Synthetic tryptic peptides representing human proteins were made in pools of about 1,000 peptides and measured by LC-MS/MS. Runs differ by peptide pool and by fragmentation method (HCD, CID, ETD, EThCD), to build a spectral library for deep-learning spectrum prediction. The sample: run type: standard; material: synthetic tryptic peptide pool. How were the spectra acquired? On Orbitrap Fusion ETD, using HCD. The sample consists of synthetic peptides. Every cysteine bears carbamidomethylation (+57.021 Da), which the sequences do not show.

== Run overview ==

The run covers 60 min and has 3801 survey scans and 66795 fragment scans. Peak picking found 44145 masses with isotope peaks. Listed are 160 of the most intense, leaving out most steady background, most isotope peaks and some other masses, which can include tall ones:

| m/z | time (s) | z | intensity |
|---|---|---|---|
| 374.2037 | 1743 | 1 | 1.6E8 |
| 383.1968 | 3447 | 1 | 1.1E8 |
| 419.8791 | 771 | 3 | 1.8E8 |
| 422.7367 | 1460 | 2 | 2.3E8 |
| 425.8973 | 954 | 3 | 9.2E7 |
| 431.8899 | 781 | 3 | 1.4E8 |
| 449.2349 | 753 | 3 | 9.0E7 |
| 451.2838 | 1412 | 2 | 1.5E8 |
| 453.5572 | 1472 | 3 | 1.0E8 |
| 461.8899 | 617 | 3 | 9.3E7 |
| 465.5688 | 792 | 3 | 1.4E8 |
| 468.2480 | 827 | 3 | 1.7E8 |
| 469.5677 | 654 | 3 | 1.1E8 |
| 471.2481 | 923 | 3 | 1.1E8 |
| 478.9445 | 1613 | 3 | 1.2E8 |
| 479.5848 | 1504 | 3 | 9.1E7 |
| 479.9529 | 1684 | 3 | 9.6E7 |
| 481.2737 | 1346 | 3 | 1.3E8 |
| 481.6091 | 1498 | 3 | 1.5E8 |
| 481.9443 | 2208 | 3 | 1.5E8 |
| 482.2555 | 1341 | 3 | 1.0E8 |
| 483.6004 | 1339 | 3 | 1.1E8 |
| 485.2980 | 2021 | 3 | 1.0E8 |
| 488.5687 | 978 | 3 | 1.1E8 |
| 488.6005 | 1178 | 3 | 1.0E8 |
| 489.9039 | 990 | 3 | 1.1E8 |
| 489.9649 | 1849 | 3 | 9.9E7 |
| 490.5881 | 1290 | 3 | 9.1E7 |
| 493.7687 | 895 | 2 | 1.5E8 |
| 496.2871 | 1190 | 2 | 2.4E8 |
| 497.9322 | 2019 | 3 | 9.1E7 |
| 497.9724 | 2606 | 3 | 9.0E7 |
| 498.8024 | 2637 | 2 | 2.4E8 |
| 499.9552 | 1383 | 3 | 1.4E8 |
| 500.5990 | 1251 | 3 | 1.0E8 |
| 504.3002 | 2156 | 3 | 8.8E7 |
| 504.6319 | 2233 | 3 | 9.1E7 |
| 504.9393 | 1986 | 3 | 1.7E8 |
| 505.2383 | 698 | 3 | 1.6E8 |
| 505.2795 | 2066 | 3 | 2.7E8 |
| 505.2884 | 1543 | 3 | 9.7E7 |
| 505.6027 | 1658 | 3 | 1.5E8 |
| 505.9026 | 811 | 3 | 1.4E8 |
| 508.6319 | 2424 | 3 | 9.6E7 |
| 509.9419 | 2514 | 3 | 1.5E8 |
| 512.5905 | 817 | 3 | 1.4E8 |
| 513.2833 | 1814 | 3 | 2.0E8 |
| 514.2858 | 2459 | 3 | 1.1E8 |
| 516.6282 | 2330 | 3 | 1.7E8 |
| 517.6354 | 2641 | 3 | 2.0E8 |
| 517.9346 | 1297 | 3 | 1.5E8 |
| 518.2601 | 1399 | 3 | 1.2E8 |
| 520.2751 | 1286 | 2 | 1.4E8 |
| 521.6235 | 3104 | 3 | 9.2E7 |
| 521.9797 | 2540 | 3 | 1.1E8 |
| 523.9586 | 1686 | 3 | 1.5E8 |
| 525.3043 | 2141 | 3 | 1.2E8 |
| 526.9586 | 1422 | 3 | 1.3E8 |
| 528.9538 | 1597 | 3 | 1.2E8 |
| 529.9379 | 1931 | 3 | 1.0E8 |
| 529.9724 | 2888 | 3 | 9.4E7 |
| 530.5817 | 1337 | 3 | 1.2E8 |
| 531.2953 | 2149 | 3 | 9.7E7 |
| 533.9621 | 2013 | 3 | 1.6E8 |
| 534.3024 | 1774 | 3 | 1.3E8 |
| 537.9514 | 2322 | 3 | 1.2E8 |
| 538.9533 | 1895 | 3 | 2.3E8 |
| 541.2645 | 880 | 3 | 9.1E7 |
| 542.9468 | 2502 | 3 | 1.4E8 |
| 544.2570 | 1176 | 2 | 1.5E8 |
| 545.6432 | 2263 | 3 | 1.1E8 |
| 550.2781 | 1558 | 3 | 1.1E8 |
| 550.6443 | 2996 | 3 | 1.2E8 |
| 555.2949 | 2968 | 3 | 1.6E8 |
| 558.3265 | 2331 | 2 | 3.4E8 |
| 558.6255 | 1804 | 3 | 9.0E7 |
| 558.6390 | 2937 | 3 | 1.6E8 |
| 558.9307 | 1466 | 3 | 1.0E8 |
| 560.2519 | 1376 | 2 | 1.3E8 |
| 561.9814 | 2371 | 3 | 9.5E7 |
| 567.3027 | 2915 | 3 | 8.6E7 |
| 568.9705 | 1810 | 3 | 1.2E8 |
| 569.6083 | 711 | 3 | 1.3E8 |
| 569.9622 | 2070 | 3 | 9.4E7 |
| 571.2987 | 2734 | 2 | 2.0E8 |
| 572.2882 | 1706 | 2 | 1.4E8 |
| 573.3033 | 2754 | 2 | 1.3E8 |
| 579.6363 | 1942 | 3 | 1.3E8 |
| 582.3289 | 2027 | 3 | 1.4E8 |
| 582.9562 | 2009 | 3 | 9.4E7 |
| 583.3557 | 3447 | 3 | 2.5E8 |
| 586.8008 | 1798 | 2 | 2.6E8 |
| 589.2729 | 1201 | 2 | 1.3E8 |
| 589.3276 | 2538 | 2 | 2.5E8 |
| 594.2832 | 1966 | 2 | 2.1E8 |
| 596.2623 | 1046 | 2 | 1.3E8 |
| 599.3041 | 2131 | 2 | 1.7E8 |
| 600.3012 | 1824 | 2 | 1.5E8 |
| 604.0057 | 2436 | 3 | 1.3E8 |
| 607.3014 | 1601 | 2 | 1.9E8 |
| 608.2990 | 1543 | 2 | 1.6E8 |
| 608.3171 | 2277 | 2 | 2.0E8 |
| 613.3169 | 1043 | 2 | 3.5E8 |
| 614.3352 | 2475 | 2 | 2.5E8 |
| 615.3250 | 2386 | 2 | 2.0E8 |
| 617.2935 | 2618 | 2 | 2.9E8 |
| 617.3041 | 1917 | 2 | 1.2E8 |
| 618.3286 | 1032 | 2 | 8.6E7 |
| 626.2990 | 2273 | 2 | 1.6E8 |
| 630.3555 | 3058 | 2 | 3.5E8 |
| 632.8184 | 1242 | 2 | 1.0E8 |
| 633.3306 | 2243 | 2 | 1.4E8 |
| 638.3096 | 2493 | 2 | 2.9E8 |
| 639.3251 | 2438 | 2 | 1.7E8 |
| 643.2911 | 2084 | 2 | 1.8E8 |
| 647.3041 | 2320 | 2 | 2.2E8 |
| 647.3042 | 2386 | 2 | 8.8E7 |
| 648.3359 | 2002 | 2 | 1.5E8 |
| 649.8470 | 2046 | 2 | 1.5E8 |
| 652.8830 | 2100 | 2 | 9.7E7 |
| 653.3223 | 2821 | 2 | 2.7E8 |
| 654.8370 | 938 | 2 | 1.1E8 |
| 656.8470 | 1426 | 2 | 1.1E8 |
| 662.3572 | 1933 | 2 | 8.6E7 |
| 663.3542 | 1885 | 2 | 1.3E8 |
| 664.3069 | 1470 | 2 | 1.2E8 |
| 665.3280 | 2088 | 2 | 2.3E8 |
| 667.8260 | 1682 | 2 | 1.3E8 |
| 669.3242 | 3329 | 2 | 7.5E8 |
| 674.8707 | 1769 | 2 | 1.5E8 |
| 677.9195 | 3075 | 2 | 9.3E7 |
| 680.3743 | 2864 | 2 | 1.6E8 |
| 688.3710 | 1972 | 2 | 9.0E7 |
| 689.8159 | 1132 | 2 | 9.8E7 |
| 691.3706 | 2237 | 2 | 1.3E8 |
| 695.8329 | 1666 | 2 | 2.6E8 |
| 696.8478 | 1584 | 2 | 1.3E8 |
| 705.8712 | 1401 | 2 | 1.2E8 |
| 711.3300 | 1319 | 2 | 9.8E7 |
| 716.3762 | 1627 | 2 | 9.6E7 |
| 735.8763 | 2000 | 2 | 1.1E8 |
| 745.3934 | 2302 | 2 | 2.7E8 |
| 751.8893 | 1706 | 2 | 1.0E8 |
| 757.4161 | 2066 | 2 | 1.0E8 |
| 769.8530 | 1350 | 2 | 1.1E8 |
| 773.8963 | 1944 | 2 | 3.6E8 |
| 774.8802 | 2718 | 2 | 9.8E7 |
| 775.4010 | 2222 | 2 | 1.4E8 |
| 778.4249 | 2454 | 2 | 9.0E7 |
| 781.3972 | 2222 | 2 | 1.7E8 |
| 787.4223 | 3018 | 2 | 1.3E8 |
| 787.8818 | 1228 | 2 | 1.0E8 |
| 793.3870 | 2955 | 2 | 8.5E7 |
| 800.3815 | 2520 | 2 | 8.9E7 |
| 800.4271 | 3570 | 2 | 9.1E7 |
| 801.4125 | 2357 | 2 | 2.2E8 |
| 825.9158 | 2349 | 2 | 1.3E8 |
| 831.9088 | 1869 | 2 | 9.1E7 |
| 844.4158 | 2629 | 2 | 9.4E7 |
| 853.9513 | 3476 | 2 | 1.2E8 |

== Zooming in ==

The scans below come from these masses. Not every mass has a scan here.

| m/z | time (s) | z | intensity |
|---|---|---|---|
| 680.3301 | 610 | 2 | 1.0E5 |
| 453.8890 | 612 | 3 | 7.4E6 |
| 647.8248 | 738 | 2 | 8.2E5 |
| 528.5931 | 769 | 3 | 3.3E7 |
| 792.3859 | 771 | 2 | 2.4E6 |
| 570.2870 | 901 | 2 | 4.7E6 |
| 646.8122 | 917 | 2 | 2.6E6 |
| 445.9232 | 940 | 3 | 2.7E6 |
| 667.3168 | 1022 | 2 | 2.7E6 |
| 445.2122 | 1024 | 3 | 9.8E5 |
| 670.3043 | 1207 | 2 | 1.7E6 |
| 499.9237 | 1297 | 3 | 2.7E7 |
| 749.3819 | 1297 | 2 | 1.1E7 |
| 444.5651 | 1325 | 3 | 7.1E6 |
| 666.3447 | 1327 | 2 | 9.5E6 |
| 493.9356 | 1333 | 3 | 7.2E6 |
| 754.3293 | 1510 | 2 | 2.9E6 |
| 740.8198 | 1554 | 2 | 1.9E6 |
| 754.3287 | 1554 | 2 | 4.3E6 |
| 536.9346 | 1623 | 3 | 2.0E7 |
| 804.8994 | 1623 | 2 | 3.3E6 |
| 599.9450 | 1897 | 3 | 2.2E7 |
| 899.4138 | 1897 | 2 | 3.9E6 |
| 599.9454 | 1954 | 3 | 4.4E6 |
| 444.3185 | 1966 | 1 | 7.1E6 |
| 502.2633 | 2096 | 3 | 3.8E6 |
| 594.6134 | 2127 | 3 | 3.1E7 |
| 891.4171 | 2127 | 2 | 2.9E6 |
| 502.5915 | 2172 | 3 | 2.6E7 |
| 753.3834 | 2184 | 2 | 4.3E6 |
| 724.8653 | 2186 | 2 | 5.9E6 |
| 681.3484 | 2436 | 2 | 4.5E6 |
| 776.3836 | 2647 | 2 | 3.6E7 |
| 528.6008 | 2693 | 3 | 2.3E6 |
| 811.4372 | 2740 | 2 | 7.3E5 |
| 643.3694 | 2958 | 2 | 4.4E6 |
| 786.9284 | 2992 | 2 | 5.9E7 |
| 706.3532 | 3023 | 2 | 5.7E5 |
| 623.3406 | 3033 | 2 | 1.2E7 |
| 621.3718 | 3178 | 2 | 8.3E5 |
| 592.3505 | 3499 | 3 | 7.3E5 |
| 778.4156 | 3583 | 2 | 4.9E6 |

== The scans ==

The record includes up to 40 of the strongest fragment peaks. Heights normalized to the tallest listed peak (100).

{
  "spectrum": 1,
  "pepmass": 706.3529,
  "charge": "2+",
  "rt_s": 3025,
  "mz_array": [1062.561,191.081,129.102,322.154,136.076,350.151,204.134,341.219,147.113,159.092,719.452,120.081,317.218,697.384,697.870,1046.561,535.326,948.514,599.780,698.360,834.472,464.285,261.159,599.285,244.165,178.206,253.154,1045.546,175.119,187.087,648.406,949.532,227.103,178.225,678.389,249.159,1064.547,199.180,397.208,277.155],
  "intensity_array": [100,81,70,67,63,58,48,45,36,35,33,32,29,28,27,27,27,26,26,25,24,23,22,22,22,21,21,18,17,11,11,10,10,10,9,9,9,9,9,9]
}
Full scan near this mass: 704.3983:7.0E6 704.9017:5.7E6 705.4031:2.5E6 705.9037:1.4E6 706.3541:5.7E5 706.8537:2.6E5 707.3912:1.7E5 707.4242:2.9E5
Ions assigned: y1 (147.113), y2 (204.134), y3 (317.218), y4 (464.285), y5 (535.326), y6 (648.406), y7 (719.452), y8 (834.472), y9 (948.514), y10 (1062.561), b2 (350.151), y1-H2O (129.102), a2 (322.154), internal FL (261.159), Imm-F (120.081), Imm-Y (136.076), Imm-W (159.092), y9 M+1 (949.532)
Proposed peptide: YWNNDALAFLGK - near certain, 99%

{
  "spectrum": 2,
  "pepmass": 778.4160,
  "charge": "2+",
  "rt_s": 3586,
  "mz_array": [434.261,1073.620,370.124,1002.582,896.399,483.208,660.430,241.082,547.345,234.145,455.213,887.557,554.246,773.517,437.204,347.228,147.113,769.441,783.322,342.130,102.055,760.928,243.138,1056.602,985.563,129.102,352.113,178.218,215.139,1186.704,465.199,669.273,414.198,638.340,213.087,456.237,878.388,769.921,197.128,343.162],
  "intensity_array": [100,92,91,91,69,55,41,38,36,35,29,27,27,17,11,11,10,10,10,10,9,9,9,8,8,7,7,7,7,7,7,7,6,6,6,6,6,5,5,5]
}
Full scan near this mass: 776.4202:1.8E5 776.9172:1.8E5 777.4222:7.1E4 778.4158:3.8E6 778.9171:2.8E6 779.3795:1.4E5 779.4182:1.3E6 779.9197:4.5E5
Ions assigned: y1 (147.113), y2 (234.145), y3 (347.228), y4 (434.261), y5 (547.345), y6 (660.430), y7 (773.517), y8 (887.557), y9 (1002.582), y10 (1073.620), y11 (1186.704), b2 (241.082), b3 (370.124), b4 (483.208), b5 (554.246), b6 (669.273), b7 (783.322), b8 (896.399), y1-H2O (129.102), y9-NH3 (985.563), y10-NH3 (1056.602), b3-H2O (352.113), b4-H2O (465.199), b8-H2O (878.388), a2 (213.087), a3 (342.130), a4 (455.213), internal EL-CO (215.139), internal EL (243.138), internal DNL (343.162), internal LADN (414.198), Imm-E (102.055)
Proposed peptide: [Gln->pyro-Glu]-QEELADNLLISLSK - near certain, 99%

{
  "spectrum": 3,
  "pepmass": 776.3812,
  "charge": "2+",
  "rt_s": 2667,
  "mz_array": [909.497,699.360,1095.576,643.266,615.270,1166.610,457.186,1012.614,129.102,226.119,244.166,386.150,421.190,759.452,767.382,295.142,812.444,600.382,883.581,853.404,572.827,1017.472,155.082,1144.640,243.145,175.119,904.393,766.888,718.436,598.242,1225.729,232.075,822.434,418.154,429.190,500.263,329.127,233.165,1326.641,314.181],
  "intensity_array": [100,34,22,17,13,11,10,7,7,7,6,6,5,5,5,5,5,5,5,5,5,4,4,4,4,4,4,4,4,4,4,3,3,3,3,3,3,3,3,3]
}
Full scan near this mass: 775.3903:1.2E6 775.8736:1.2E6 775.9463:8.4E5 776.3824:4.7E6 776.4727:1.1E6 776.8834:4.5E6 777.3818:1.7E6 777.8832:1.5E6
Ions assigned: y1 (175.119), y6 (699.360), y7 (812.444), y8 (909.497), y9 (1095.576), y10 (1166.610), y11 (1326.641), b2 (155.082), b3 (226.119), b4 (386.150), b5 (457.186), b6 (643.266), b8 (853.404), a5 (429.190), a6 (615.270), p-H2O++ (767.382), internal AC (232.075), internal PAC (329.127), internal CAW (418.154)
Proposed peptide: GPACAWPLPGPCLR - near certain, 99%
Another precursor seems to contribute: DPINVEGLLPSKIR, 2+, precursor 775.95. Ions: y5 (600.382), y8 (883.581), y9 (1012.614), y11 (1225.729)

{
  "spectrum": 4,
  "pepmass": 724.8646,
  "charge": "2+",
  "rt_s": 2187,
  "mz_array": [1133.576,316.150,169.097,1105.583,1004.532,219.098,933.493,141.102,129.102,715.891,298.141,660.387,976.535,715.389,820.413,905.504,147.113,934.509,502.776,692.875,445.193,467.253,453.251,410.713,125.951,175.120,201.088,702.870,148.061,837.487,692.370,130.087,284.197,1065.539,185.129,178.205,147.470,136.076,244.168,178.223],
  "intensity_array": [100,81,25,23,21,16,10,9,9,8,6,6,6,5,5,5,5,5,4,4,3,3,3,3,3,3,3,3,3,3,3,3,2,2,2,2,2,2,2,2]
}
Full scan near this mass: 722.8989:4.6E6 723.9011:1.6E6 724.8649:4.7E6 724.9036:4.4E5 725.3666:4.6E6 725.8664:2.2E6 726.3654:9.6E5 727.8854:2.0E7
Ions assigned: y1 (148.061), y2 (219.098), y3 (316.150), y4 (445.193), b6 (660.387), b7 (820.413), b7++ (410.713), b8 (933.493), b8++ (467.253), b9 (1004.532), b9++ (502.776), b10 (1133.576), y2-H2O (201.088), y3-H2O (298.141), a8 (905.504), a9 (976.535), a10 (1105.583), internal PA-CO (141.102), internal PA (169.097), internal LA (185.129), Imm-Y (136.076), b8 M+1 (934.509)
Proposed peptide: AGLRYVCLAEPAE - near certain, 99%

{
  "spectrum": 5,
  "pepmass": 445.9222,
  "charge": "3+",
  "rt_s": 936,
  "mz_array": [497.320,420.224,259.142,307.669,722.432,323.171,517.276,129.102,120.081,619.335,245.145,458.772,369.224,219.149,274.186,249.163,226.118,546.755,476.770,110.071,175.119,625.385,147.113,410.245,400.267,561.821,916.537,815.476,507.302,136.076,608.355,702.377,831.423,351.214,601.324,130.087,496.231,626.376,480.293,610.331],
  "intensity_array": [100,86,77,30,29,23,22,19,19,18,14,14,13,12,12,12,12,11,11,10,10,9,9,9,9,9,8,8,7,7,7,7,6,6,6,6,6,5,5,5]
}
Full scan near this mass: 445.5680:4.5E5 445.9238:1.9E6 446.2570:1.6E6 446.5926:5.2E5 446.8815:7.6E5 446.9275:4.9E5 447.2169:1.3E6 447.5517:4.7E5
Ions assigned: y1 (147.113), y3 (400.267), y4 (497.320), y4++ (249.163), y6 (722.432), y7++ (410.245), y8 (916.537), y8++ (458.772), y9++ (507.302), b3 (323.171), b4 (420.224), b5 (517.276), y1-H2O (129.102), y1-NH3 (130.087), y4-NH3 (480.293), y5-NH3 (608.355), internal PQ (226.118), internal PPR (351.214)
Proposed peptide: PPQPPPPQPPRK - near certain, 99%

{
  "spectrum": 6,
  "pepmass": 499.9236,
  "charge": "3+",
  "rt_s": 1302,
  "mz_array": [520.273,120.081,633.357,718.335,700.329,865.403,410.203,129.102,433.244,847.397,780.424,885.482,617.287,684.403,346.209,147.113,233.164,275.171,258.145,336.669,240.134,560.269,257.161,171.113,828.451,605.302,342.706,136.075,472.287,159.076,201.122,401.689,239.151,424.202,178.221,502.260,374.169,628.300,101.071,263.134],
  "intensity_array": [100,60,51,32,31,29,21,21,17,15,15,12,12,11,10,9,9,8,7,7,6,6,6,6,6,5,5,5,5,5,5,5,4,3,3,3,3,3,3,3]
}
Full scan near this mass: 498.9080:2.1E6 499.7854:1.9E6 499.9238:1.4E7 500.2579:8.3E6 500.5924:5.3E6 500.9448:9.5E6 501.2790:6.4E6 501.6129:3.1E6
Ions assigned: y1 (147.113), y2 (275.171), y3 (346.209), y4 (433.244), y5 (520.273), y6 (633.357), y7 (780.424), b2 (257.161), b5 (560.269), b6 (617.287), b7 (718.335), b8 (865.403), y1-H2O (129.102), y2-NH3 (258.145), y5-H2O (502.260), b2-H2O (239.151), b2-NH3 (240.134), b2-H2O++ (120.081), b7-H2O (700.329), b8-H2O (847.397), b8-H2O++ (424.202), internal GT (159.076), internal LS (201.122), internal SSAQ (374.169), Imm-Q (101.071)
Proposed peptide: KQSSEGTFLSSAQK - near certain, 99%

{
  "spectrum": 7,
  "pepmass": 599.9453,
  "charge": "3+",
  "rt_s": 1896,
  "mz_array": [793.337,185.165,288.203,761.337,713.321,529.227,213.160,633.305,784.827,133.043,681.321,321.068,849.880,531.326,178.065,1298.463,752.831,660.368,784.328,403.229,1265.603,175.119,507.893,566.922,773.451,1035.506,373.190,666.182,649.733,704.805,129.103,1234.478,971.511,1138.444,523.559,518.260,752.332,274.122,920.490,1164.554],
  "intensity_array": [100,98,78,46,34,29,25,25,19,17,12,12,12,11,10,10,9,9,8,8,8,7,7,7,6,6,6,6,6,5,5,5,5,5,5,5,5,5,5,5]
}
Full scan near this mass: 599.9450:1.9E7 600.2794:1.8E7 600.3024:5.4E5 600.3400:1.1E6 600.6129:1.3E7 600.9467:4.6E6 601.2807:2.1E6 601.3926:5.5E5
Ions assigned: y1 (175.119), y2 (288.203), y3 (403.229), y4 (531.326), y5 (660.368), y6 (773.451), y7 (920.490), y8 (1035.506), y8++ (518.260), y9 (1164.554), y10 (1265.603), y10++ (633.305), y11++ (713.321), y12++ (793.337), y12+++ (529.227), y13++ (849.880), y13+++ (566.922), b2 (213.160), b3 (373.190), y8-CH4SO (971.511), y11-CH4SO++ (681.321), y11-NH3++ (704.805), y12-CH4SO++ (761.337), y12-H2O++ (784.328), y12-NH3++ (784.827), a2 (185.165), internal IC (274.122), internal CC (321.068), Imm-C(cam) (133.043)
Proposed peptide: VICCTEDM[Oxidation]LEKDLR - near certain, 99%

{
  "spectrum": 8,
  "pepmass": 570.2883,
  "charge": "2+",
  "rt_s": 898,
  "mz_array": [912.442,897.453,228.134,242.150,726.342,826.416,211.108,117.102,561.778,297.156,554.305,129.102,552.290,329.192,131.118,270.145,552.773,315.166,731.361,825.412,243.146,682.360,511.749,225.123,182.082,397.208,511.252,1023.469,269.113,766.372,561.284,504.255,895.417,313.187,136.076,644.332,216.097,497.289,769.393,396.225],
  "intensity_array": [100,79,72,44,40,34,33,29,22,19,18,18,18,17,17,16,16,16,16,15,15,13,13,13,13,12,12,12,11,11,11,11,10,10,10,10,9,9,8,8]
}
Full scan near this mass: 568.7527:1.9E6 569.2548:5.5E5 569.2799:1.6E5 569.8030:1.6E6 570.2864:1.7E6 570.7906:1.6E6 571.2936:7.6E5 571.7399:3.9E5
Ions assigned: y1 (182.082), y2 (269.113), y3 (397.208), y4 (511.252), y6 (726.342), y7 (825.412), y8 (912.442), b2 (228.134), b3 (315.166), y8-NH3 (895.417), y9-NH3 (1023.469), y9-H2O++ (511.749), b2-NH3 (211.108), b3-H2O (297.156), b4-H2O (396.225), p-H2O++ (561.284), p-NH3++ (561.778), internal QS (216.097), internal NK (243.146), Imm-Y (136.076)
Proposed peptide: VQSVSQNKSY - near certain, 99%

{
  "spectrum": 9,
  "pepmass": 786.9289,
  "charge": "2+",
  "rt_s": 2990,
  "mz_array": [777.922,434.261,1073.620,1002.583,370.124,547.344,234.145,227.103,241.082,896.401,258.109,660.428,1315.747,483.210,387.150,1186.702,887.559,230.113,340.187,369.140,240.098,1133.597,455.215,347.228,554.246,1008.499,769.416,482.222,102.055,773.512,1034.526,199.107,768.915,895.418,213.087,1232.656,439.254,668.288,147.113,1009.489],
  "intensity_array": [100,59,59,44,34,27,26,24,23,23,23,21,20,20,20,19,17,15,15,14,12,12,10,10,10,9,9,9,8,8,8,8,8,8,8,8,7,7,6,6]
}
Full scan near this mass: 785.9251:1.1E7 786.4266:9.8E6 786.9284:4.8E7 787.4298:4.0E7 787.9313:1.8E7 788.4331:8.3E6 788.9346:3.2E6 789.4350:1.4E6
Compared with scan 2, this peptide measures about 17.03 Da heavier. Recurring here: that scan's y4, y5, y6, y7, y8, y9, y10 and y11. Moved by the same mass: scan 2's b2 to 258.109, b3 to 387.150.
Ions assigned: y1 (147.113), y2 (234.145), y3 (347.228), y4 (434.261), y5 (547.344), y6 (660.428), y7 (773.512), y8 (887.559), y9 (1002.583), y10 (1073.620), y11 (1186.702), y12 (1315.747), b2 (258.109), b3 (387.150), b2-H2O (240.098), b2-NH3 (241.082), b3-H2O (369.140), b3-NH3 (370.124), b4-H2O (482.222), b4-NH3 (483.210), b5-NH3 (554.246), b6-H2O (668.288), b8-H2O (895.418), b8-NH3 (896.401), b9-H2O (1008.499), b9-NH3 (1009.489), a2 (230.113), p-H2O++ (777.922), Imm-E (102.055)
Proposed peptide: QEELADNLLISLSK - near certain, 99%

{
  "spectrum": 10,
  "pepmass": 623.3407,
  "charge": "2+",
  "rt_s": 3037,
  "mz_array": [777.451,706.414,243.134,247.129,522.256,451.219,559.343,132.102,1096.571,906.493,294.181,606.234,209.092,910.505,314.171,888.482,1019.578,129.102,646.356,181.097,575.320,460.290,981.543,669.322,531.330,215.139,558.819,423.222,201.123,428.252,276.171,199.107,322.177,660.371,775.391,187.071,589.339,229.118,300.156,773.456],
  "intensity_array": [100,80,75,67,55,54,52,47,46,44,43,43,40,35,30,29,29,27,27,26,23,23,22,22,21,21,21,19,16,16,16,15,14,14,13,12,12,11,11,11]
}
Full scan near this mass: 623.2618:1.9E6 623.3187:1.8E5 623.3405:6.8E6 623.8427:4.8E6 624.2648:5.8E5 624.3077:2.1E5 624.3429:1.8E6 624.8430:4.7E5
Ions assigned: y1 (132.102), y2 (247.129), y5 (559.343), y6 (706.414), y7 (777.451), y8 (906.493), y9 (1019.578), y10++ (558.819), y2-H2O (229.118), y3-H2O (300.156), y8-H2O (888.482), b2-H2O (209.092), b3-H2O (322.177), b4-H2O (451.219), b5-H2O (522.256), b6-H2O (669.322), b8-H2O (910.505), b9-H2O (981.543), b10-H2O (1096.571), a2 (199.107), internal AD (187.071), internal LE-CO (215.139), internal LE (243.134), internal FK (276.171), internal LEA (314.171), internal KLAD (428.252), internal AFKL (460.290)
Proposed peptide: EPLEAFKLADL - near certain, 99%

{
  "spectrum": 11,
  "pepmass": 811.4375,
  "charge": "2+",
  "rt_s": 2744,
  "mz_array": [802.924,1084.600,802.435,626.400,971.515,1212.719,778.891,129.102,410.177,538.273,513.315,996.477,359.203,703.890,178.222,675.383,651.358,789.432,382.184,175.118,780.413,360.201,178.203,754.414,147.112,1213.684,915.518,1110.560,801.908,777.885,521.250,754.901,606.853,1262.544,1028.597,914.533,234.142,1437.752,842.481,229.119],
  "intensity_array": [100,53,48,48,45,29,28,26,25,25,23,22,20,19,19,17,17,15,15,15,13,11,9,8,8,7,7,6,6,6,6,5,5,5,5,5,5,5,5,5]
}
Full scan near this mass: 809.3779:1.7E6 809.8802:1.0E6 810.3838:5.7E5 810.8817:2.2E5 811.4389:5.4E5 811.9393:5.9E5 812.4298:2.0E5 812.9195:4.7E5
Ions assigned: y1 (175.118), y4 (513.315), y5 (626.400), y7 (842.481), y8 (971.515), y9 (1084.600), y10++ (606.853), y11++ (675.383), y12++ (703.890), y13++ (754.414), b4 (410.177), b5 (538.273), b6 (651.358), b9 (996.477), b5-NH3 (521.250), a4 (382.184), p-H2O++ (802.435), p-NH3++ (802.924), internal DL (229.119)
Proposed peptide: NTGHKIETDLPQIR - near certain, 99%

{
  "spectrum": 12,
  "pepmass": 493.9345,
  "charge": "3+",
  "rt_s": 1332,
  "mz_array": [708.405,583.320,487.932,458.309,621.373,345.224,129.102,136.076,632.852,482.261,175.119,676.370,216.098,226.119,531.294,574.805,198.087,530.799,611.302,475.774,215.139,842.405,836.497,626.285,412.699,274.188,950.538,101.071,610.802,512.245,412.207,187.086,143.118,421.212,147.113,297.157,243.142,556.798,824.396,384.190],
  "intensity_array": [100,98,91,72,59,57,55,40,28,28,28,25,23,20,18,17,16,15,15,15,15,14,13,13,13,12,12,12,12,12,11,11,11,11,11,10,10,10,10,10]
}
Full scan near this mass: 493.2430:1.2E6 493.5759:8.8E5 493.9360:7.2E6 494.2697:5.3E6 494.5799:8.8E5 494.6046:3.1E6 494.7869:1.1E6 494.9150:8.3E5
Ions assigned: y1 (175.119), y2 (274.188), y3 (345.224), y4 (458.309), y5 (621.373), y6 (708.405), y7 (836.497), y8 (950.538), y8++ (475.774), y10++ (583.320), y11++ (632.852), y12++ (676.370), b2 (216.098), y9-H2O++ (530.799), y9-NH3++ (531.294), y10-NH3++ (574.805), b2-H2O (198.087), b3-H2O (297.157), b4-H2O (384.190), b5-H2O (512.245), b6-H2O (626.285), b8-NH3 (842.405), b8-H2O++ (421.212), a1 (101.071), p-H2O+++ (487.932), internal NK (243.142), Imm-Y (136.076)
Proposed peptide: QSVSQNKSYLAVR - near certain, 99%

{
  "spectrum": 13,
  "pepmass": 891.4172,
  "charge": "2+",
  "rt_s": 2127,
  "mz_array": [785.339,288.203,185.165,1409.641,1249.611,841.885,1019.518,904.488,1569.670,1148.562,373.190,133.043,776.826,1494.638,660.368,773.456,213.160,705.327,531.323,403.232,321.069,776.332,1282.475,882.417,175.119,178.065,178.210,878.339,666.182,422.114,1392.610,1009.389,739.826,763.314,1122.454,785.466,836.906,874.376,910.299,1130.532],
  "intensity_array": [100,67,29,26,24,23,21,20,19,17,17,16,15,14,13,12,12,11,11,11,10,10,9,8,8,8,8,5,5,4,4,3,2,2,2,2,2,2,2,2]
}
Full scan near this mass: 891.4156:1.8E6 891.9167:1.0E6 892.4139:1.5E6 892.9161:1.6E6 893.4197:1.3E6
Against scan 7, this peptide measures about 15.99 Da lighter. Shared peaks include scan 7's b2, b3, y1, y2, y3, y4, y5 and y6. Shifted by that mass, divided by the ion's charge: that scan's y7 to 904.488, y8 to 1019.518, y9 to 1148.562, y10 to 1249.611, y11++ to 705.327.
Ions assigned: y1 (175.119), y2 (288.203), y3 (403.232), y4 (531.323), y5 (660.368), y6 (773.456), y7 (904.488), y8 (1019.518), y9 (1148.562), y10 (1249.611), y11 (1409.641), y11++ (705.327), y12 (1569.670), y12++ (785.339), y13++ (841.885), b2 (213.160), b3 (373.190), b6 (763.314), b7 (878.339), b8 (1009.389), b9 (1122.454), b12 (1494.638), y11-NH3 (1392.610), y12-H2O++ (776.332), y12-NH3++ (776.826), a2 (185.165), p-H2O++ (882.417), internal CC (321.069), internal CCT (422.114), Imm-C(cam) (133.043)
Proposed peptide: VICCTEDMLEKDLR - near certain, 99%

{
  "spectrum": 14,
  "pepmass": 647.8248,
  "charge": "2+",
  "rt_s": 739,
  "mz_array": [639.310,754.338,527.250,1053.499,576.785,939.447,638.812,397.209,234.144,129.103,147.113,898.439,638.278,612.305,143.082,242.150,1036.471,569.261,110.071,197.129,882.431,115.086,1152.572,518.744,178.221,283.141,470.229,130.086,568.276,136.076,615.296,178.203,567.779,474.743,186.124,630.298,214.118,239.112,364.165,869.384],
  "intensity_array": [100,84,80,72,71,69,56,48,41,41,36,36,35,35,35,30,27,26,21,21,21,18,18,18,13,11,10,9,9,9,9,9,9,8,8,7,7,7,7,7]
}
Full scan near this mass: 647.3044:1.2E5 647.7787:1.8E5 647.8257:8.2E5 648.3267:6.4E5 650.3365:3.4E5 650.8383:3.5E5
Ions assigned: y1 (147.113), y2 (234.144), y3 (397.209), y5 (569.261), y7 (754.338), y8 (882.431), y9 (939.447), y9++ (470.229), y10 (1053.499), y10++ (527.250), y11 (1152.572), y11++ (576.785), y12++ (612.305), b2 (143.082), b3 (242.150), b10 (898.439), y1-H2O (129.103), y1-NH3 (130.086), y10-NH3 (1036.471), y10-NH3++ (518.744), y11-H2O++ (567.779), y11-NH3++ (568.276), a2 (115.086), p-H2O++ (638.812), p-NH3++ (639.310), internal GK (186.124), internal VN (214.118), Imm-Y (136.076)
Proposed peptide: AAVNGKGQGDYSK - near certain, 99%

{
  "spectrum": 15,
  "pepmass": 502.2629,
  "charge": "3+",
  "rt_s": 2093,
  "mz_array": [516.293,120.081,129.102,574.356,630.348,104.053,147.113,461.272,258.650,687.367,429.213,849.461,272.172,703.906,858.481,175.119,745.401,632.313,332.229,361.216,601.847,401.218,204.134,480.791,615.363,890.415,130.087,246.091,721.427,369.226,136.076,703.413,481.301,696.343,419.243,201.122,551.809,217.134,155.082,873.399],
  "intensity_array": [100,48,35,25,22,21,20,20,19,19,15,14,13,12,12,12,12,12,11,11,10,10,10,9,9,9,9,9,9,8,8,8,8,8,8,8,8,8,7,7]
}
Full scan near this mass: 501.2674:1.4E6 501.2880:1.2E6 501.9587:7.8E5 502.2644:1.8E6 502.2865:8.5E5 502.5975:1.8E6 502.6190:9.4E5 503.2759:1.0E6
Ions assigned: y1 (175.119), y2 (272.172), y3 (419.243), y4 (516.293), y4++ (258.650), y5 (615.363), y7 (849.461), y11++ (601.847), y12++ (630.348), y13++ (687.367), b2 (246.091), b9 (890.415), y6-NH3 (745.401), b9-NH3 (873.399), internal GP (155.082), Imm-M (104.053), Imm-F (120.081)
Proposed peptide: MNGPAGKSFVPFPR - near certain, 99%

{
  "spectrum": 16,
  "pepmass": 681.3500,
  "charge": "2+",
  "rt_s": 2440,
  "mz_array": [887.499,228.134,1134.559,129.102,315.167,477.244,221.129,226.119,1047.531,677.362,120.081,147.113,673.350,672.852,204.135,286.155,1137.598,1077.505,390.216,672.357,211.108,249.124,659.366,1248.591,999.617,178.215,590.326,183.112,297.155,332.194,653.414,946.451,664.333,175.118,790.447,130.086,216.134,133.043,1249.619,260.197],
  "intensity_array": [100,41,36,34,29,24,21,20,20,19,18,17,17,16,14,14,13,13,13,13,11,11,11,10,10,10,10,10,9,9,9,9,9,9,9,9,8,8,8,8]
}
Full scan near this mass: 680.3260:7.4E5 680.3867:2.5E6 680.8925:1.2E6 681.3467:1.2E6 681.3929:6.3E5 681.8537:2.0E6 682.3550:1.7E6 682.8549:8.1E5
Ions assigned: y1 (147.113), y2 (204.135), y3 (390.216), y4 (477.244), y5 (590.326), y6 (677.362), y7 (790.447), y8 (887.499), y9 (1047.531), y10 (1134.559), b2 (228.134), b3 (315.167), y1-H2O (129.102), y1-NH3 (130.086), b2-NH3 (211.108), b3-H2O (297.155), Imm-C(cam) (133.043)
Proposed peptide: INSCPLSLSWGK - near certain, 99%

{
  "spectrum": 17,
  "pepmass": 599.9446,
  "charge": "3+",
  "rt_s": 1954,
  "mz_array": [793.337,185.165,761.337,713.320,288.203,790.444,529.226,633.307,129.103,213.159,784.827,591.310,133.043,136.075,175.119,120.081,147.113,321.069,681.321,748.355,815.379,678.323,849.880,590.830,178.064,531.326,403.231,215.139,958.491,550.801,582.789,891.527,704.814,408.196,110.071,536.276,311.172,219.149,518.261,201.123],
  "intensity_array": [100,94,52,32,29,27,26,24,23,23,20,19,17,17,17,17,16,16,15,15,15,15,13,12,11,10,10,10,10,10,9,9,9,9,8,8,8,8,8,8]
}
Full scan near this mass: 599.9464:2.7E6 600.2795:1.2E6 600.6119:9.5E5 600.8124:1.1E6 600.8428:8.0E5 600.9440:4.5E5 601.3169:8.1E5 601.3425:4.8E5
The same precursor as scan 7. Recurring here: that scan's y3, y4, y8++, y10++, y11++, y12++, y12+++ and y13++.
Ions assigned: y1 (175.119), y2 (288.203), y3 (403.231), y4 (531.326), y8++ (518.261), y10++ (633.307), y11++ (713.320), y12++ (793.337), y12+++ (529.226), y13++ (849.880), b2 (213.159), y11-CH4SO++ (681.321), y11-NH3++ (704.814), y12-CH4SO++ (761.337), y12-NH3++ (784.827), a2 (185.165), internal CC (321.069), Imm-C(cam) (133.043)
Proposed peptide: VICCTEDM[Oxidation]LEKDLR - near certain, 99%

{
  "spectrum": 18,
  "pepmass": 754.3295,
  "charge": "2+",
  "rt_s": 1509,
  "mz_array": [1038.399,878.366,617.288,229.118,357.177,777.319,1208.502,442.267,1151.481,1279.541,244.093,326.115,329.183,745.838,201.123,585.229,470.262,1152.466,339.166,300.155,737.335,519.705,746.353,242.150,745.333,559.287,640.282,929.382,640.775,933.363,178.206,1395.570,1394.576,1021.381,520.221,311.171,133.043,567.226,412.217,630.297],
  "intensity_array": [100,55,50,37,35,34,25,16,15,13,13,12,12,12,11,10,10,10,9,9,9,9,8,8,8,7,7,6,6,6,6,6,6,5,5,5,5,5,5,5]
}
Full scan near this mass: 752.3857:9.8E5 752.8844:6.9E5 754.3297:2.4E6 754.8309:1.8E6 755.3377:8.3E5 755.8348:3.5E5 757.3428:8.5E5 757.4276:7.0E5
Ions assigned: y5 (617.288), y6 (777.319), y7 (878.366), y8 (1038.399), y8++ (519.705), y9 (1151.481), y10 (1208.502), y11 (1279.541), y12 (1394.576), b2 (229.118), b3 (300.155), b4 (357.177), b5 (470.262), b6 (630.297), y8-NH3 (1021.381), b4-H2O (339.166), a2 (201.123), a4 (329.183), a5 (442.267), internal AGL (242.150), internal DAG (244.093), Imm-C(cam) (133.043), y9 M+1 (1152.466), y12 M+1 (1395.570)
Proposed peptide: LDAGLCTCPREES - near certain, 99%

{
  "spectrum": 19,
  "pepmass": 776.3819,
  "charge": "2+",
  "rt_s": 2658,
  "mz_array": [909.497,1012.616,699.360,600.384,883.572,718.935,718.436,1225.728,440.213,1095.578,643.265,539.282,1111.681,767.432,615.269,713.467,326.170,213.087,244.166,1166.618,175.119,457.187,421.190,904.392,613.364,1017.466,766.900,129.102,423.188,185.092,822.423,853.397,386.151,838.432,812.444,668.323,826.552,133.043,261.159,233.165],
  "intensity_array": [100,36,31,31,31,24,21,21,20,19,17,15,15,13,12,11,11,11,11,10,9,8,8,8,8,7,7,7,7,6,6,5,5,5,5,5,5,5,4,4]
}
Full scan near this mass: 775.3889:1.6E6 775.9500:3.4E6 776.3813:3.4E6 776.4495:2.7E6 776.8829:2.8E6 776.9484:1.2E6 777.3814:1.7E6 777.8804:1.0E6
The same precursor as scan 3 and at about the same time. The peaks in common include that scan's b6, b8, y1, y6, y7, y8, y9 and y10.
Ions assigned: y1 (175.119), y6 (699.360), y7 (812.444), y8 (909.497), y9 (1095.578), y10 (1166.618), b4 (386.151), b5 (457.187), b6 (643.265), b8 (853.397), a6 (615.269), Imm-C(cam) (133.043)
Proposed peptide: GPACAWPLPGPCLR - very likely, 90%
Another precursor seems to contribute: DPINVEGLLPSKIR, 2+, precursor 775.95. Ions: b2 (213.087), b3 (326.170), b4 (440.213), b5 (539.282), y5 (600.384), b6 (668.323), y6 (713.467), y7 (826.552), b8 (838.432), y8 (883.572), y9 (1012.616), y10 (1111.681), y11 (1225.728)

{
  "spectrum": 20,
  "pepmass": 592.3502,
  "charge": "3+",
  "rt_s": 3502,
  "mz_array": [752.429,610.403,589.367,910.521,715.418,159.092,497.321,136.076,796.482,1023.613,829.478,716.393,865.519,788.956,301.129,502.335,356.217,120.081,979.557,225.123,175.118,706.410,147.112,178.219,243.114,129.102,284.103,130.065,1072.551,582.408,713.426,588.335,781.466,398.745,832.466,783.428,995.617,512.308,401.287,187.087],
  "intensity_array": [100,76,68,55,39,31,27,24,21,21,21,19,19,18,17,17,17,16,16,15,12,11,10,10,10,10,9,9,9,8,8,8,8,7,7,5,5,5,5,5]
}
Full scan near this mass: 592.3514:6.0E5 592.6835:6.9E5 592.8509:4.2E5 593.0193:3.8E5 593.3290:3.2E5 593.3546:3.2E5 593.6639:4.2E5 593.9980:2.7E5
Ions assigned: y1 (175.118), y3 (401.287), y4 (502.335), y5 (589.367), y6 (752.429), y7 (865.519), y8 (979.557), b4 (497.321), b5 (610.403), b6 (796.482), b6++ (398.745), b7 (910.521), b8 (1023.613), b8++ (512.308), a5 (582.408), a8 (995.617), internal WN (301.129), Imm-Y (136.076), Imm-W (159.092)
Proposed peptide: RLNLIWNIYSTIIR - near certain, 99%

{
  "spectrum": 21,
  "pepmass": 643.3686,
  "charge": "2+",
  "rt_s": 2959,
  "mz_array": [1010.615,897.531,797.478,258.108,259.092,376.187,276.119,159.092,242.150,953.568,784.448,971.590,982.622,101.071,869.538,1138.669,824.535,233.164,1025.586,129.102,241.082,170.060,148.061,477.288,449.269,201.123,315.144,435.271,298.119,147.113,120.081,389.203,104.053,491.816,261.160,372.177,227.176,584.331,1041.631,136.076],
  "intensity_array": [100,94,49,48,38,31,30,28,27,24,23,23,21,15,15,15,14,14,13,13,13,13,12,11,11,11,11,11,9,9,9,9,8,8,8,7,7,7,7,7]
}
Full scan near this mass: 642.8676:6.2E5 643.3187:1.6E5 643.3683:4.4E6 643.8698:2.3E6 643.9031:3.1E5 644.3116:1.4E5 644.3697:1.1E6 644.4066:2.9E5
Ions assigned: y1 (148.061), y2 (276.119), y3 (389.203), y8 (971.590), b2 (315.144), b4 (584.331), b6 (784.448), b7 (897.531), b7++ (449.269), b8 (1010.615), b9 (1138.669), y2-H2O (258.108), y2-NH3 (259.092), y3-NH3 (372.177), y8-H2O++ (477.288), b2-NH3 (298.119), a7 (869.538), a8 (982.622), internal SL (201.123), internal LL (227.176), internal QL (242.150), Imm-Q (101.071), Imm-W (159.092)
Proposed peptide: WQLRSLLLQE - near certain, 99%

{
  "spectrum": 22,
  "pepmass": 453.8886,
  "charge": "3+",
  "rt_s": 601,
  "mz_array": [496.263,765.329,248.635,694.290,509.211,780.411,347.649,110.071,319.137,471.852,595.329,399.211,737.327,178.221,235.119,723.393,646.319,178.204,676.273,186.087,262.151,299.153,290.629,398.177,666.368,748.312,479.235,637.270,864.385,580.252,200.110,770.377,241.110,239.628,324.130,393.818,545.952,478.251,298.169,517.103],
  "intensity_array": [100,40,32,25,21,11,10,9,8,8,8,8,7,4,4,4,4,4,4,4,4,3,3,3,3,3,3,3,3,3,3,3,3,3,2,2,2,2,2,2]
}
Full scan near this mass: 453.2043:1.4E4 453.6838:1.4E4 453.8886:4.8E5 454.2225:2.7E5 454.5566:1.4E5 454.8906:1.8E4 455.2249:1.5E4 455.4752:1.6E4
Ions assigned: y2 (262.151), y3 (399.211), y3++ (200.110), y4 (496.263), y4++ (248.635), y5 (595.329), y5++ (298.169), y6 (666.368), y7 (723.393), y8 (780.411), b3 (324.130), b5 (509.211), b6 (580.252), b6++ (290.629), b7 (637.270), b7++ (319.137), b8 (694.290), b8++ (347.649), b9 (765.329), y4-H2O (478.251), y4-NH3 (479.235), y4-H2O++ (239.628), a9 (737.327), internal GQ (186.087), internal PH (235.119), Imm-H (110.071)
Proposed peptide: HGEGQAGGAVPHSR - near certain, 99%

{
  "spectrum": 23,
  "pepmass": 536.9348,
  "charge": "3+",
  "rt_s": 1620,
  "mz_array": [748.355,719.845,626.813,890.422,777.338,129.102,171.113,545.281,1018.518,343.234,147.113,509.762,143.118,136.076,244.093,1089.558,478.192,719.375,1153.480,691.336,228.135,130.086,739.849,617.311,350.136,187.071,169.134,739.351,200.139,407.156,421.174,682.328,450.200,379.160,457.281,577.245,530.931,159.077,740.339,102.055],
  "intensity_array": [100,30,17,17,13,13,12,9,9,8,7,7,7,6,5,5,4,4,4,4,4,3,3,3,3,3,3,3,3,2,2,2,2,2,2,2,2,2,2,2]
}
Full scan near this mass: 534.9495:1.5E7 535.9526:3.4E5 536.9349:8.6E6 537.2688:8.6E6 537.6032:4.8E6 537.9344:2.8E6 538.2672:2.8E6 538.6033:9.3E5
Ions assigned: y1 (147.113), y3 (343.234), y4 (457.281), y5 (617.311), y6 (777.338), y7 (890.422), y8 (1018.518), y8++ (509.762), y9 (1089.558), y9++ (545.281), y10++ (626.813), y11++ (691.336), y12++ (719.845), y13++ (748.355), b2 (171.113), b3 (228.135), b7 (719.375), y1-H2O (129.102), y1-NH3 (130.086), y13-H2O++ (739.351), y13-NH3++ (739.849), a2 (143.118), a3 (200.139), p-H2O+++ (530.931), internal GE-CO (159.077), internal GE (187.071), internal GGE (244.093), internal GEY (350.136), internal GGEY (407.156), internal GEYA (421.174), Imm-E (102.055), Imm-Y (136.076), y13-NH3++ M+1 (740.339)
Proposed peptide: LGGEYAKLCCNPVK - near certain, 99%

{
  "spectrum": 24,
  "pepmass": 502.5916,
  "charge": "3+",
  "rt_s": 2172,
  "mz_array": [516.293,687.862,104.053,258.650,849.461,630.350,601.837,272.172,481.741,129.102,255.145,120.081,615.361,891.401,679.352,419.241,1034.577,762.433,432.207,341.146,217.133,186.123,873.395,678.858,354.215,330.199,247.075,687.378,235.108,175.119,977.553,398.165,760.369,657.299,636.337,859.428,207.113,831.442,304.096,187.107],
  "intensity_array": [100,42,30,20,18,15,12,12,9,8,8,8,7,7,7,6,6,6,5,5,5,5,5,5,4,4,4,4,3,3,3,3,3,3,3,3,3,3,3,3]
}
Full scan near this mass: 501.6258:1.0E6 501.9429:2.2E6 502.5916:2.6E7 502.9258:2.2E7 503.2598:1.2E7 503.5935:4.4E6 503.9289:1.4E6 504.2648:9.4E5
Relative to scan 15, this peptide measures about 0.99 Da heavier. The peaks in common include scan 15's y2, y3, y4, y4++, y5, y7, y11++ and y12++. Shifted by that mass, divided by the ion's charge: scan 15's b2 to 247.075, b9 to 891.401, y13++ to 687.862.
Ions assigned: y1 (175.119), y2 (272.172), y3 (419.241), y4 (516.293), y4++ (258.650), y5 (615.361), y6 (762.433), y7 (849.461), y8 (977.553), y9 (1034.577), y11++ (601.837), y12++ (630.350), y13++ (687.862), b2 (247.075), b3 (304.096), b7 (657.299), b9 (891.401), y2-NH3 (255.145), y13-H2O++ (678.858), y13-NH3++ (679.352), b9-H2O (873.395), internal GK (186.123), internal SF-CO (207.113), internal SF (235.108), internal N[Deamidated]GPA (341.146), internal PAGK (354.215), Imm-M (104.053), Imm-F (120.081)
Proposed peptide: MN[Deamidated]GPAGKSFVPFPR - near certain, 99%

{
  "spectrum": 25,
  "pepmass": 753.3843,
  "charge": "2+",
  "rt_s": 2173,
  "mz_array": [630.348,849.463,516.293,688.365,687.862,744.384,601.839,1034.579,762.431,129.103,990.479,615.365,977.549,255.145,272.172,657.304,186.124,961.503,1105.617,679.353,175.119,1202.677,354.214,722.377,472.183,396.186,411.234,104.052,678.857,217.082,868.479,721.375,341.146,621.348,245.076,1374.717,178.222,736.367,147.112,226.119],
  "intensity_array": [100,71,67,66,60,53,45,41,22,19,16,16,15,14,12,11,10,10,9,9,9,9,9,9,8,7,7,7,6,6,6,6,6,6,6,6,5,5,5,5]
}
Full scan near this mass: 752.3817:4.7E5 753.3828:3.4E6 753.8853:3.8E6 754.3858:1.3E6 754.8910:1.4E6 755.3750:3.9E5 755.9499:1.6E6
The same neutral mass as scan 24, in a different charge state and at about the same time. Shared peaks include that scan's y5, y6, y7, y8, y9, y11++, y12++ and y13++.
Ions assigned: y1 (175.119), y2 (272.172), y4 (516.293), y5 (615.365), y6 (762.431), y7 (849.463), y8 (977.549), y9 (1034.579), y10 (1105.617), y11 (1202.677), y11++ (601.839), y12++ (630.348), y13 (1374.717), y13++ (687.862), b5 (472.183), b7 (657.304), b10 (990.479), y2-NH3 (255.145), y12-H2O++ (621.348), y13-H2O++ (678.857), y13-NH3++ (679.353), p-H2O++ (744.384), internal GK (186.124), internal GPA (226.119), internal N[Deamidated]GPA (341.146), internal PAGK (354.214), Imm-M (104.052), y13++ M+1 (688.365)
Proposed peptide: MN[Deamidated]GPAGKSFVPFPR - near certain, 99%

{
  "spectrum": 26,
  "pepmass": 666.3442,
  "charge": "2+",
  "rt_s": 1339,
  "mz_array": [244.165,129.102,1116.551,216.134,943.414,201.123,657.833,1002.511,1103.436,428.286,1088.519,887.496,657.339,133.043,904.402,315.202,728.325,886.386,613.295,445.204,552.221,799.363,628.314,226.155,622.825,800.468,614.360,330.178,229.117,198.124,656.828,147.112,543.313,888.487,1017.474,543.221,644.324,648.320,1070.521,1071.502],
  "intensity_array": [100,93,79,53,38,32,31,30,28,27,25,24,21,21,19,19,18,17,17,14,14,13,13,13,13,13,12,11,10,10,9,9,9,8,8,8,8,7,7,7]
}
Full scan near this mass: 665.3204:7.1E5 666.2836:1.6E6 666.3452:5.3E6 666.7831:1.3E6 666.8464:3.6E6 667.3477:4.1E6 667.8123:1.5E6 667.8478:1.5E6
Ions assigned: y1 (147.112), y2 (244.165), y3 (315.202), y4 (428.286), y5 (543.313), y10 (1002.511), y11 (1116.551), y12++ (622.825), b2 (216.134), b3 (330.178), b4 (445.204), b9 (904.402), b10 (1017.474), b11 (1088.519), y1-H2O (129.102), y2-H2O (226.155), b2-H2O (198.124), b9-H2O (886.386), b11-H2O (1070.521), b11-NH3 (1071.502), p-H2O++ (657.339), p-NH3++ (657.833), internal DL-CO (201.123), internal DL (229.117)
Proposed peptide: SKNDSSVADLAPK - near certain, 99%

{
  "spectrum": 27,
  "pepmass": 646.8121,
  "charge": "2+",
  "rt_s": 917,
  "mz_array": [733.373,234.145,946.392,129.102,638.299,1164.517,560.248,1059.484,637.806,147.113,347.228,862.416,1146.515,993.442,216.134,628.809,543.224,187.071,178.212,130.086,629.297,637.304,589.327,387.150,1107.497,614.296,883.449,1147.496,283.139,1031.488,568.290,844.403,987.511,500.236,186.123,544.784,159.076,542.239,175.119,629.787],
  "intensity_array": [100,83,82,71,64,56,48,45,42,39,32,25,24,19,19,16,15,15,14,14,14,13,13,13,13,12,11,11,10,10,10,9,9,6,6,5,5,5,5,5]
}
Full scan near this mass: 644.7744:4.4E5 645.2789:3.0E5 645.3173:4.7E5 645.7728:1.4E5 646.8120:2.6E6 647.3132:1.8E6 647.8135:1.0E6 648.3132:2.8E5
Ions assigned: no ion series assigned
Proposed peptide: none found

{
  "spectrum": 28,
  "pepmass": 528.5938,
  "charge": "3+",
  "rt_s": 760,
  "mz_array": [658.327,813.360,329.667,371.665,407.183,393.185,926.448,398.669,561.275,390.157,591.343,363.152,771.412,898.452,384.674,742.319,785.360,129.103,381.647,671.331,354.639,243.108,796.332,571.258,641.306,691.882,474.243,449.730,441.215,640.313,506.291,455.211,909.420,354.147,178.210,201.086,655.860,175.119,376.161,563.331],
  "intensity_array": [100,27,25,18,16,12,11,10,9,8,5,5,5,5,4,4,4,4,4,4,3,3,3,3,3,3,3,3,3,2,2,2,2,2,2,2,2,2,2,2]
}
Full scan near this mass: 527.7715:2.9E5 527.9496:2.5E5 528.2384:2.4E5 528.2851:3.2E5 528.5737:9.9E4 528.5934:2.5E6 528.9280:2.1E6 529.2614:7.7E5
Ions assigned: y1 (175.119), y4 (474.243), y5 (561.275), y6 (658.327), y6++ (329.667), y7 (771.412), y12++ (671.331), b2 (243.108), b6 (742.319), b6++ (371.665), b7 (813.360), b7++ (407.183), b8 (926.448), y6-H2O (640.313), y6-NH3 (641.306), b6-NH3++ (363.152), b7-NH3 (796.332), b7-NH3++ (398.669), b8-NH3 (909.420), b8-NH3++ (455.211), a7 (785.360), a8 (898.452)
Proposed peptide: NQDRNNALPSNNAR - near certain, 99%

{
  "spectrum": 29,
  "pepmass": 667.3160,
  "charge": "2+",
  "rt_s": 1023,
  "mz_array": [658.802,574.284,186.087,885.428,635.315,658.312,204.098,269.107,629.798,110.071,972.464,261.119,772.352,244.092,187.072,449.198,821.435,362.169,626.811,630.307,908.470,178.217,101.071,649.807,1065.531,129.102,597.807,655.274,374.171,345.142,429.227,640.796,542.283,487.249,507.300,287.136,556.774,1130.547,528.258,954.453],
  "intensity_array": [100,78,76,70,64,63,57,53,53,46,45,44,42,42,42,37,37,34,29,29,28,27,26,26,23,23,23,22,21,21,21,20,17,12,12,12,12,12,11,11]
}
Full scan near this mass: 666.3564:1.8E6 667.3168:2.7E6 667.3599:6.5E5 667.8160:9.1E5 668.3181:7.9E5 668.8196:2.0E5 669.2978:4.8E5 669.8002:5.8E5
Ions assigned: y2 (204.098), y3 (261.119), y4 (362.169), y5 (449.198), y10 (1065.531), b2 (269.107), b6 (772.352), b7 (885.428), b8 (972.464), b10 (1130.547), b11++ (629.798), y2-H2O (186.087), y2-NH3 (187.072), y3-NH3 (244.092), y4-NH3 (345.142), b5-H2O (655.274), b7-CH4SO (821.435), b8-CH4SO (908.470), b8-H2O (954.453), b9-H2O++ (528.258), b10-H2O++ (556.774), p-CH4SO++ (635.315), p-H2O++ (658.312), p-NH3++ (658.802), internal TGQ (287.136), internal STGQ (374.171), Imm-Q (101.071), Imm-H (110.071), b11++ M+1 (630.307)
Proposed peptide: HMM[Oxidation]KEVLSTGQG - near certain, 99%

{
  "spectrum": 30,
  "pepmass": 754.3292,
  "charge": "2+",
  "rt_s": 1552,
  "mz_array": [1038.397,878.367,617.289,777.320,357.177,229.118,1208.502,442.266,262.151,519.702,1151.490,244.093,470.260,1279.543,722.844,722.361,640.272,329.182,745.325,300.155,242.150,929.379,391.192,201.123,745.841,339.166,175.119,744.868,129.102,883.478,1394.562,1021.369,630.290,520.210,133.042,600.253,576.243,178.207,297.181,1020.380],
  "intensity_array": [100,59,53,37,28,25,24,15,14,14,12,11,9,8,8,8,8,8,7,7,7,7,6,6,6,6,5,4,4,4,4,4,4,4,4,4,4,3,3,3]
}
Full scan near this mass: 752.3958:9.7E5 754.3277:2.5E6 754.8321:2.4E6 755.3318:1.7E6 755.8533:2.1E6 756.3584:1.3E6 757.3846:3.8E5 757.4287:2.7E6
Same precursor as scan 18. Recurring here: that scan's y6, y7, y8, y8++, y9, y10, y11 and y12.
Ions assigned: y5 (617.289), y6 (777.320), y7 (878.367), y8 (1038.397), y8++ (519.702), y9 (1151.490), y9++ (576.243), y10 (1208.502), y11 (1279.543), y11++ (640.272), y12 (1394.562), b2 (229.118), b3 (300.155), b4 (357.177), b5 (470.260), b6 (630.290), y8-H2O (1020.380), y8-NH3 (1021.369), b4-H2O (339.166), a2 (201.123), a4 (329.182), a5 (442.266), p-H2O++ (745.325), internal AGL (242.150), internal DAG (244.093), Imm-C(cam) (133.042), y8++ M+1 (520.210)
Proposed peptide: LDAGLCTCPREES - near certain, 98%

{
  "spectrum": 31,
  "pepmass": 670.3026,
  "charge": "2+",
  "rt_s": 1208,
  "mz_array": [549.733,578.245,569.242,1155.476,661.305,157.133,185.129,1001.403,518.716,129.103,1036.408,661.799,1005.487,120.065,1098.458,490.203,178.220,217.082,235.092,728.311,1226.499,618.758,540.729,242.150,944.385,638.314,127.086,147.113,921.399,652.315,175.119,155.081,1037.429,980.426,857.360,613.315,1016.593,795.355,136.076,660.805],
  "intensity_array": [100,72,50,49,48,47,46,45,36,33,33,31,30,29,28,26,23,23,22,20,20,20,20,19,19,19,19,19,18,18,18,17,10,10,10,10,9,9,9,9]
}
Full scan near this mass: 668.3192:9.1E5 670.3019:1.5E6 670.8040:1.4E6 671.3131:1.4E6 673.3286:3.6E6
Ions assigned: y1 (120.065), y2 (235.092), y6 (728.311), y7 (857.360), y8 (944.385), y9 (1001.403), y10 (1098.458), y10++ (549.733), y11 (1155.476), y11++ (578.245), b2 (185.129), b3 (242.150), y2-H2O (217.082), y10-H2O++ (540.729), y11-H2O++ (569.242), a2 (157.133), p-H2O++ (661.305), internal GP-CO (127.086), internal GP (155.081), Imm-Y (136.076), p-H2O++ M+1 (661.799)
Proposed peptide: LAGPGSEKYSDDT - near certain, 99%

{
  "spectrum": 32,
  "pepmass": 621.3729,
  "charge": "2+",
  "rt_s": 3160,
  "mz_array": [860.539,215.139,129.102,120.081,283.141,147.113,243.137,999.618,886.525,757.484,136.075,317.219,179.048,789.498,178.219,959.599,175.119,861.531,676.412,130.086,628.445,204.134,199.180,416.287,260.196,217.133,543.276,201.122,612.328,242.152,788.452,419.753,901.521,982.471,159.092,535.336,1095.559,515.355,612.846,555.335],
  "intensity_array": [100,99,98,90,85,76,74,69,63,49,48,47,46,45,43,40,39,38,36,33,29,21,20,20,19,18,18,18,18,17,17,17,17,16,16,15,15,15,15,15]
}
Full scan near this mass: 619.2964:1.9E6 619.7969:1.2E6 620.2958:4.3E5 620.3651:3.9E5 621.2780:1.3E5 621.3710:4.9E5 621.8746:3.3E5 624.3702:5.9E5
Ions assigned: no ion series assigned
Proposed peptide: none found

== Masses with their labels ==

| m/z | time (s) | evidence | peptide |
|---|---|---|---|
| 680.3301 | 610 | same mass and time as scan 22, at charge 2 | HGEGQAGGAVPHSR |
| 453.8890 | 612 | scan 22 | HGEGQAGGAVPHSR |
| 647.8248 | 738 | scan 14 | AAVNGKGQGDYSK |
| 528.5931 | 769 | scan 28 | NQDRNNALPSNNAR |
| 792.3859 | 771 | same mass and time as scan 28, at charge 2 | NQDRNNALPSNNAR |
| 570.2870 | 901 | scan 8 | VQSVSQNKSY |
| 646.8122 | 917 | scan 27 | unassigned |
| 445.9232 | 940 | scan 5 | PPQPPPPQPPRK |
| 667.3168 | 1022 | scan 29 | HMM[Oxidation]KEVLSTGQG |
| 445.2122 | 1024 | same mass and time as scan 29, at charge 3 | HMM[Oxidation]KEVLSTGQG |
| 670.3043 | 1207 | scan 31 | LAGPGSEKYSDDT |
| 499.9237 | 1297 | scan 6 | KQSSEGTFLSSAQK |
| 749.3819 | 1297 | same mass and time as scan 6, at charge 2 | KQSSEGTFLSSAQK |
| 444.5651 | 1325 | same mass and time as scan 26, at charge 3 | SKNDSSVADLAPK |
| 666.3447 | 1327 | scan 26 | SKNDSSVADLAPK |
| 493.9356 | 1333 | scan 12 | QSVSQNKSYLAVR |
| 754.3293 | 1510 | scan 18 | LDAGLCTCPREES |
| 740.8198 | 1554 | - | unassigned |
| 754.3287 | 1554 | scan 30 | LDAGLCTCPREES |
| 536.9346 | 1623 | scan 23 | LGGEYAKLCCNPVK |
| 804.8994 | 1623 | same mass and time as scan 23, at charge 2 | LGGEYAKLCCNPVK |
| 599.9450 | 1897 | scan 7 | VICCTEDM[Oxidation]LEKDLR |
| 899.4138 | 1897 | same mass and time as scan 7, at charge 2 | VICCTEDM[Oxidation]LEKDLR |
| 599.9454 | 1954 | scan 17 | VICCTEDM[Oxidation]LEKDLR |
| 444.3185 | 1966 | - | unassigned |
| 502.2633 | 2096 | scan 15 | MNGPAGKSFVPFPR |
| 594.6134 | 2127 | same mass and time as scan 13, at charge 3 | VICCTEDMLEKDLR |
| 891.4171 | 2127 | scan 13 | VICCTEDMLEKDLR |
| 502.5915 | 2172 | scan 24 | MN[Deamidated]GPAGKSFVPFPR |
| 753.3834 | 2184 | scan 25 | MN[Deamidated]GPAGKSFVPFPR |
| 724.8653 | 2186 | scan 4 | AGLRYVCLAEPAE |
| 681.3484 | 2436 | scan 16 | INSCPLSLSWGK |
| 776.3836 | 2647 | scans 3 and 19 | GPACAWPLPGPCLR |
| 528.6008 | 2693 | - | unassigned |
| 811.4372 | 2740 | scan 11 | NTGHKIETDLPQIR |
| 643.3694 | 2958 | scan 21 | WQLRSLLLQE |
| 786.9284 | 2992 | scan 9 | QEELADNLLISLSK |
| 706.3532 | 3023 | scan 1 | YWNNDALAFLGK |
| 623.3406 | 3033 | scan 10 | EPLEAFKLADL |
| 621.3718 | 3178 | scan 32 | unassigned |
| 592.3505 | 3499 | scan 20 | RLNLIWNIYSTIIR |
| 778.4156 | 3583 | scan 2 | [Gln->pyro-Glu]-QEELADNLLISLSK |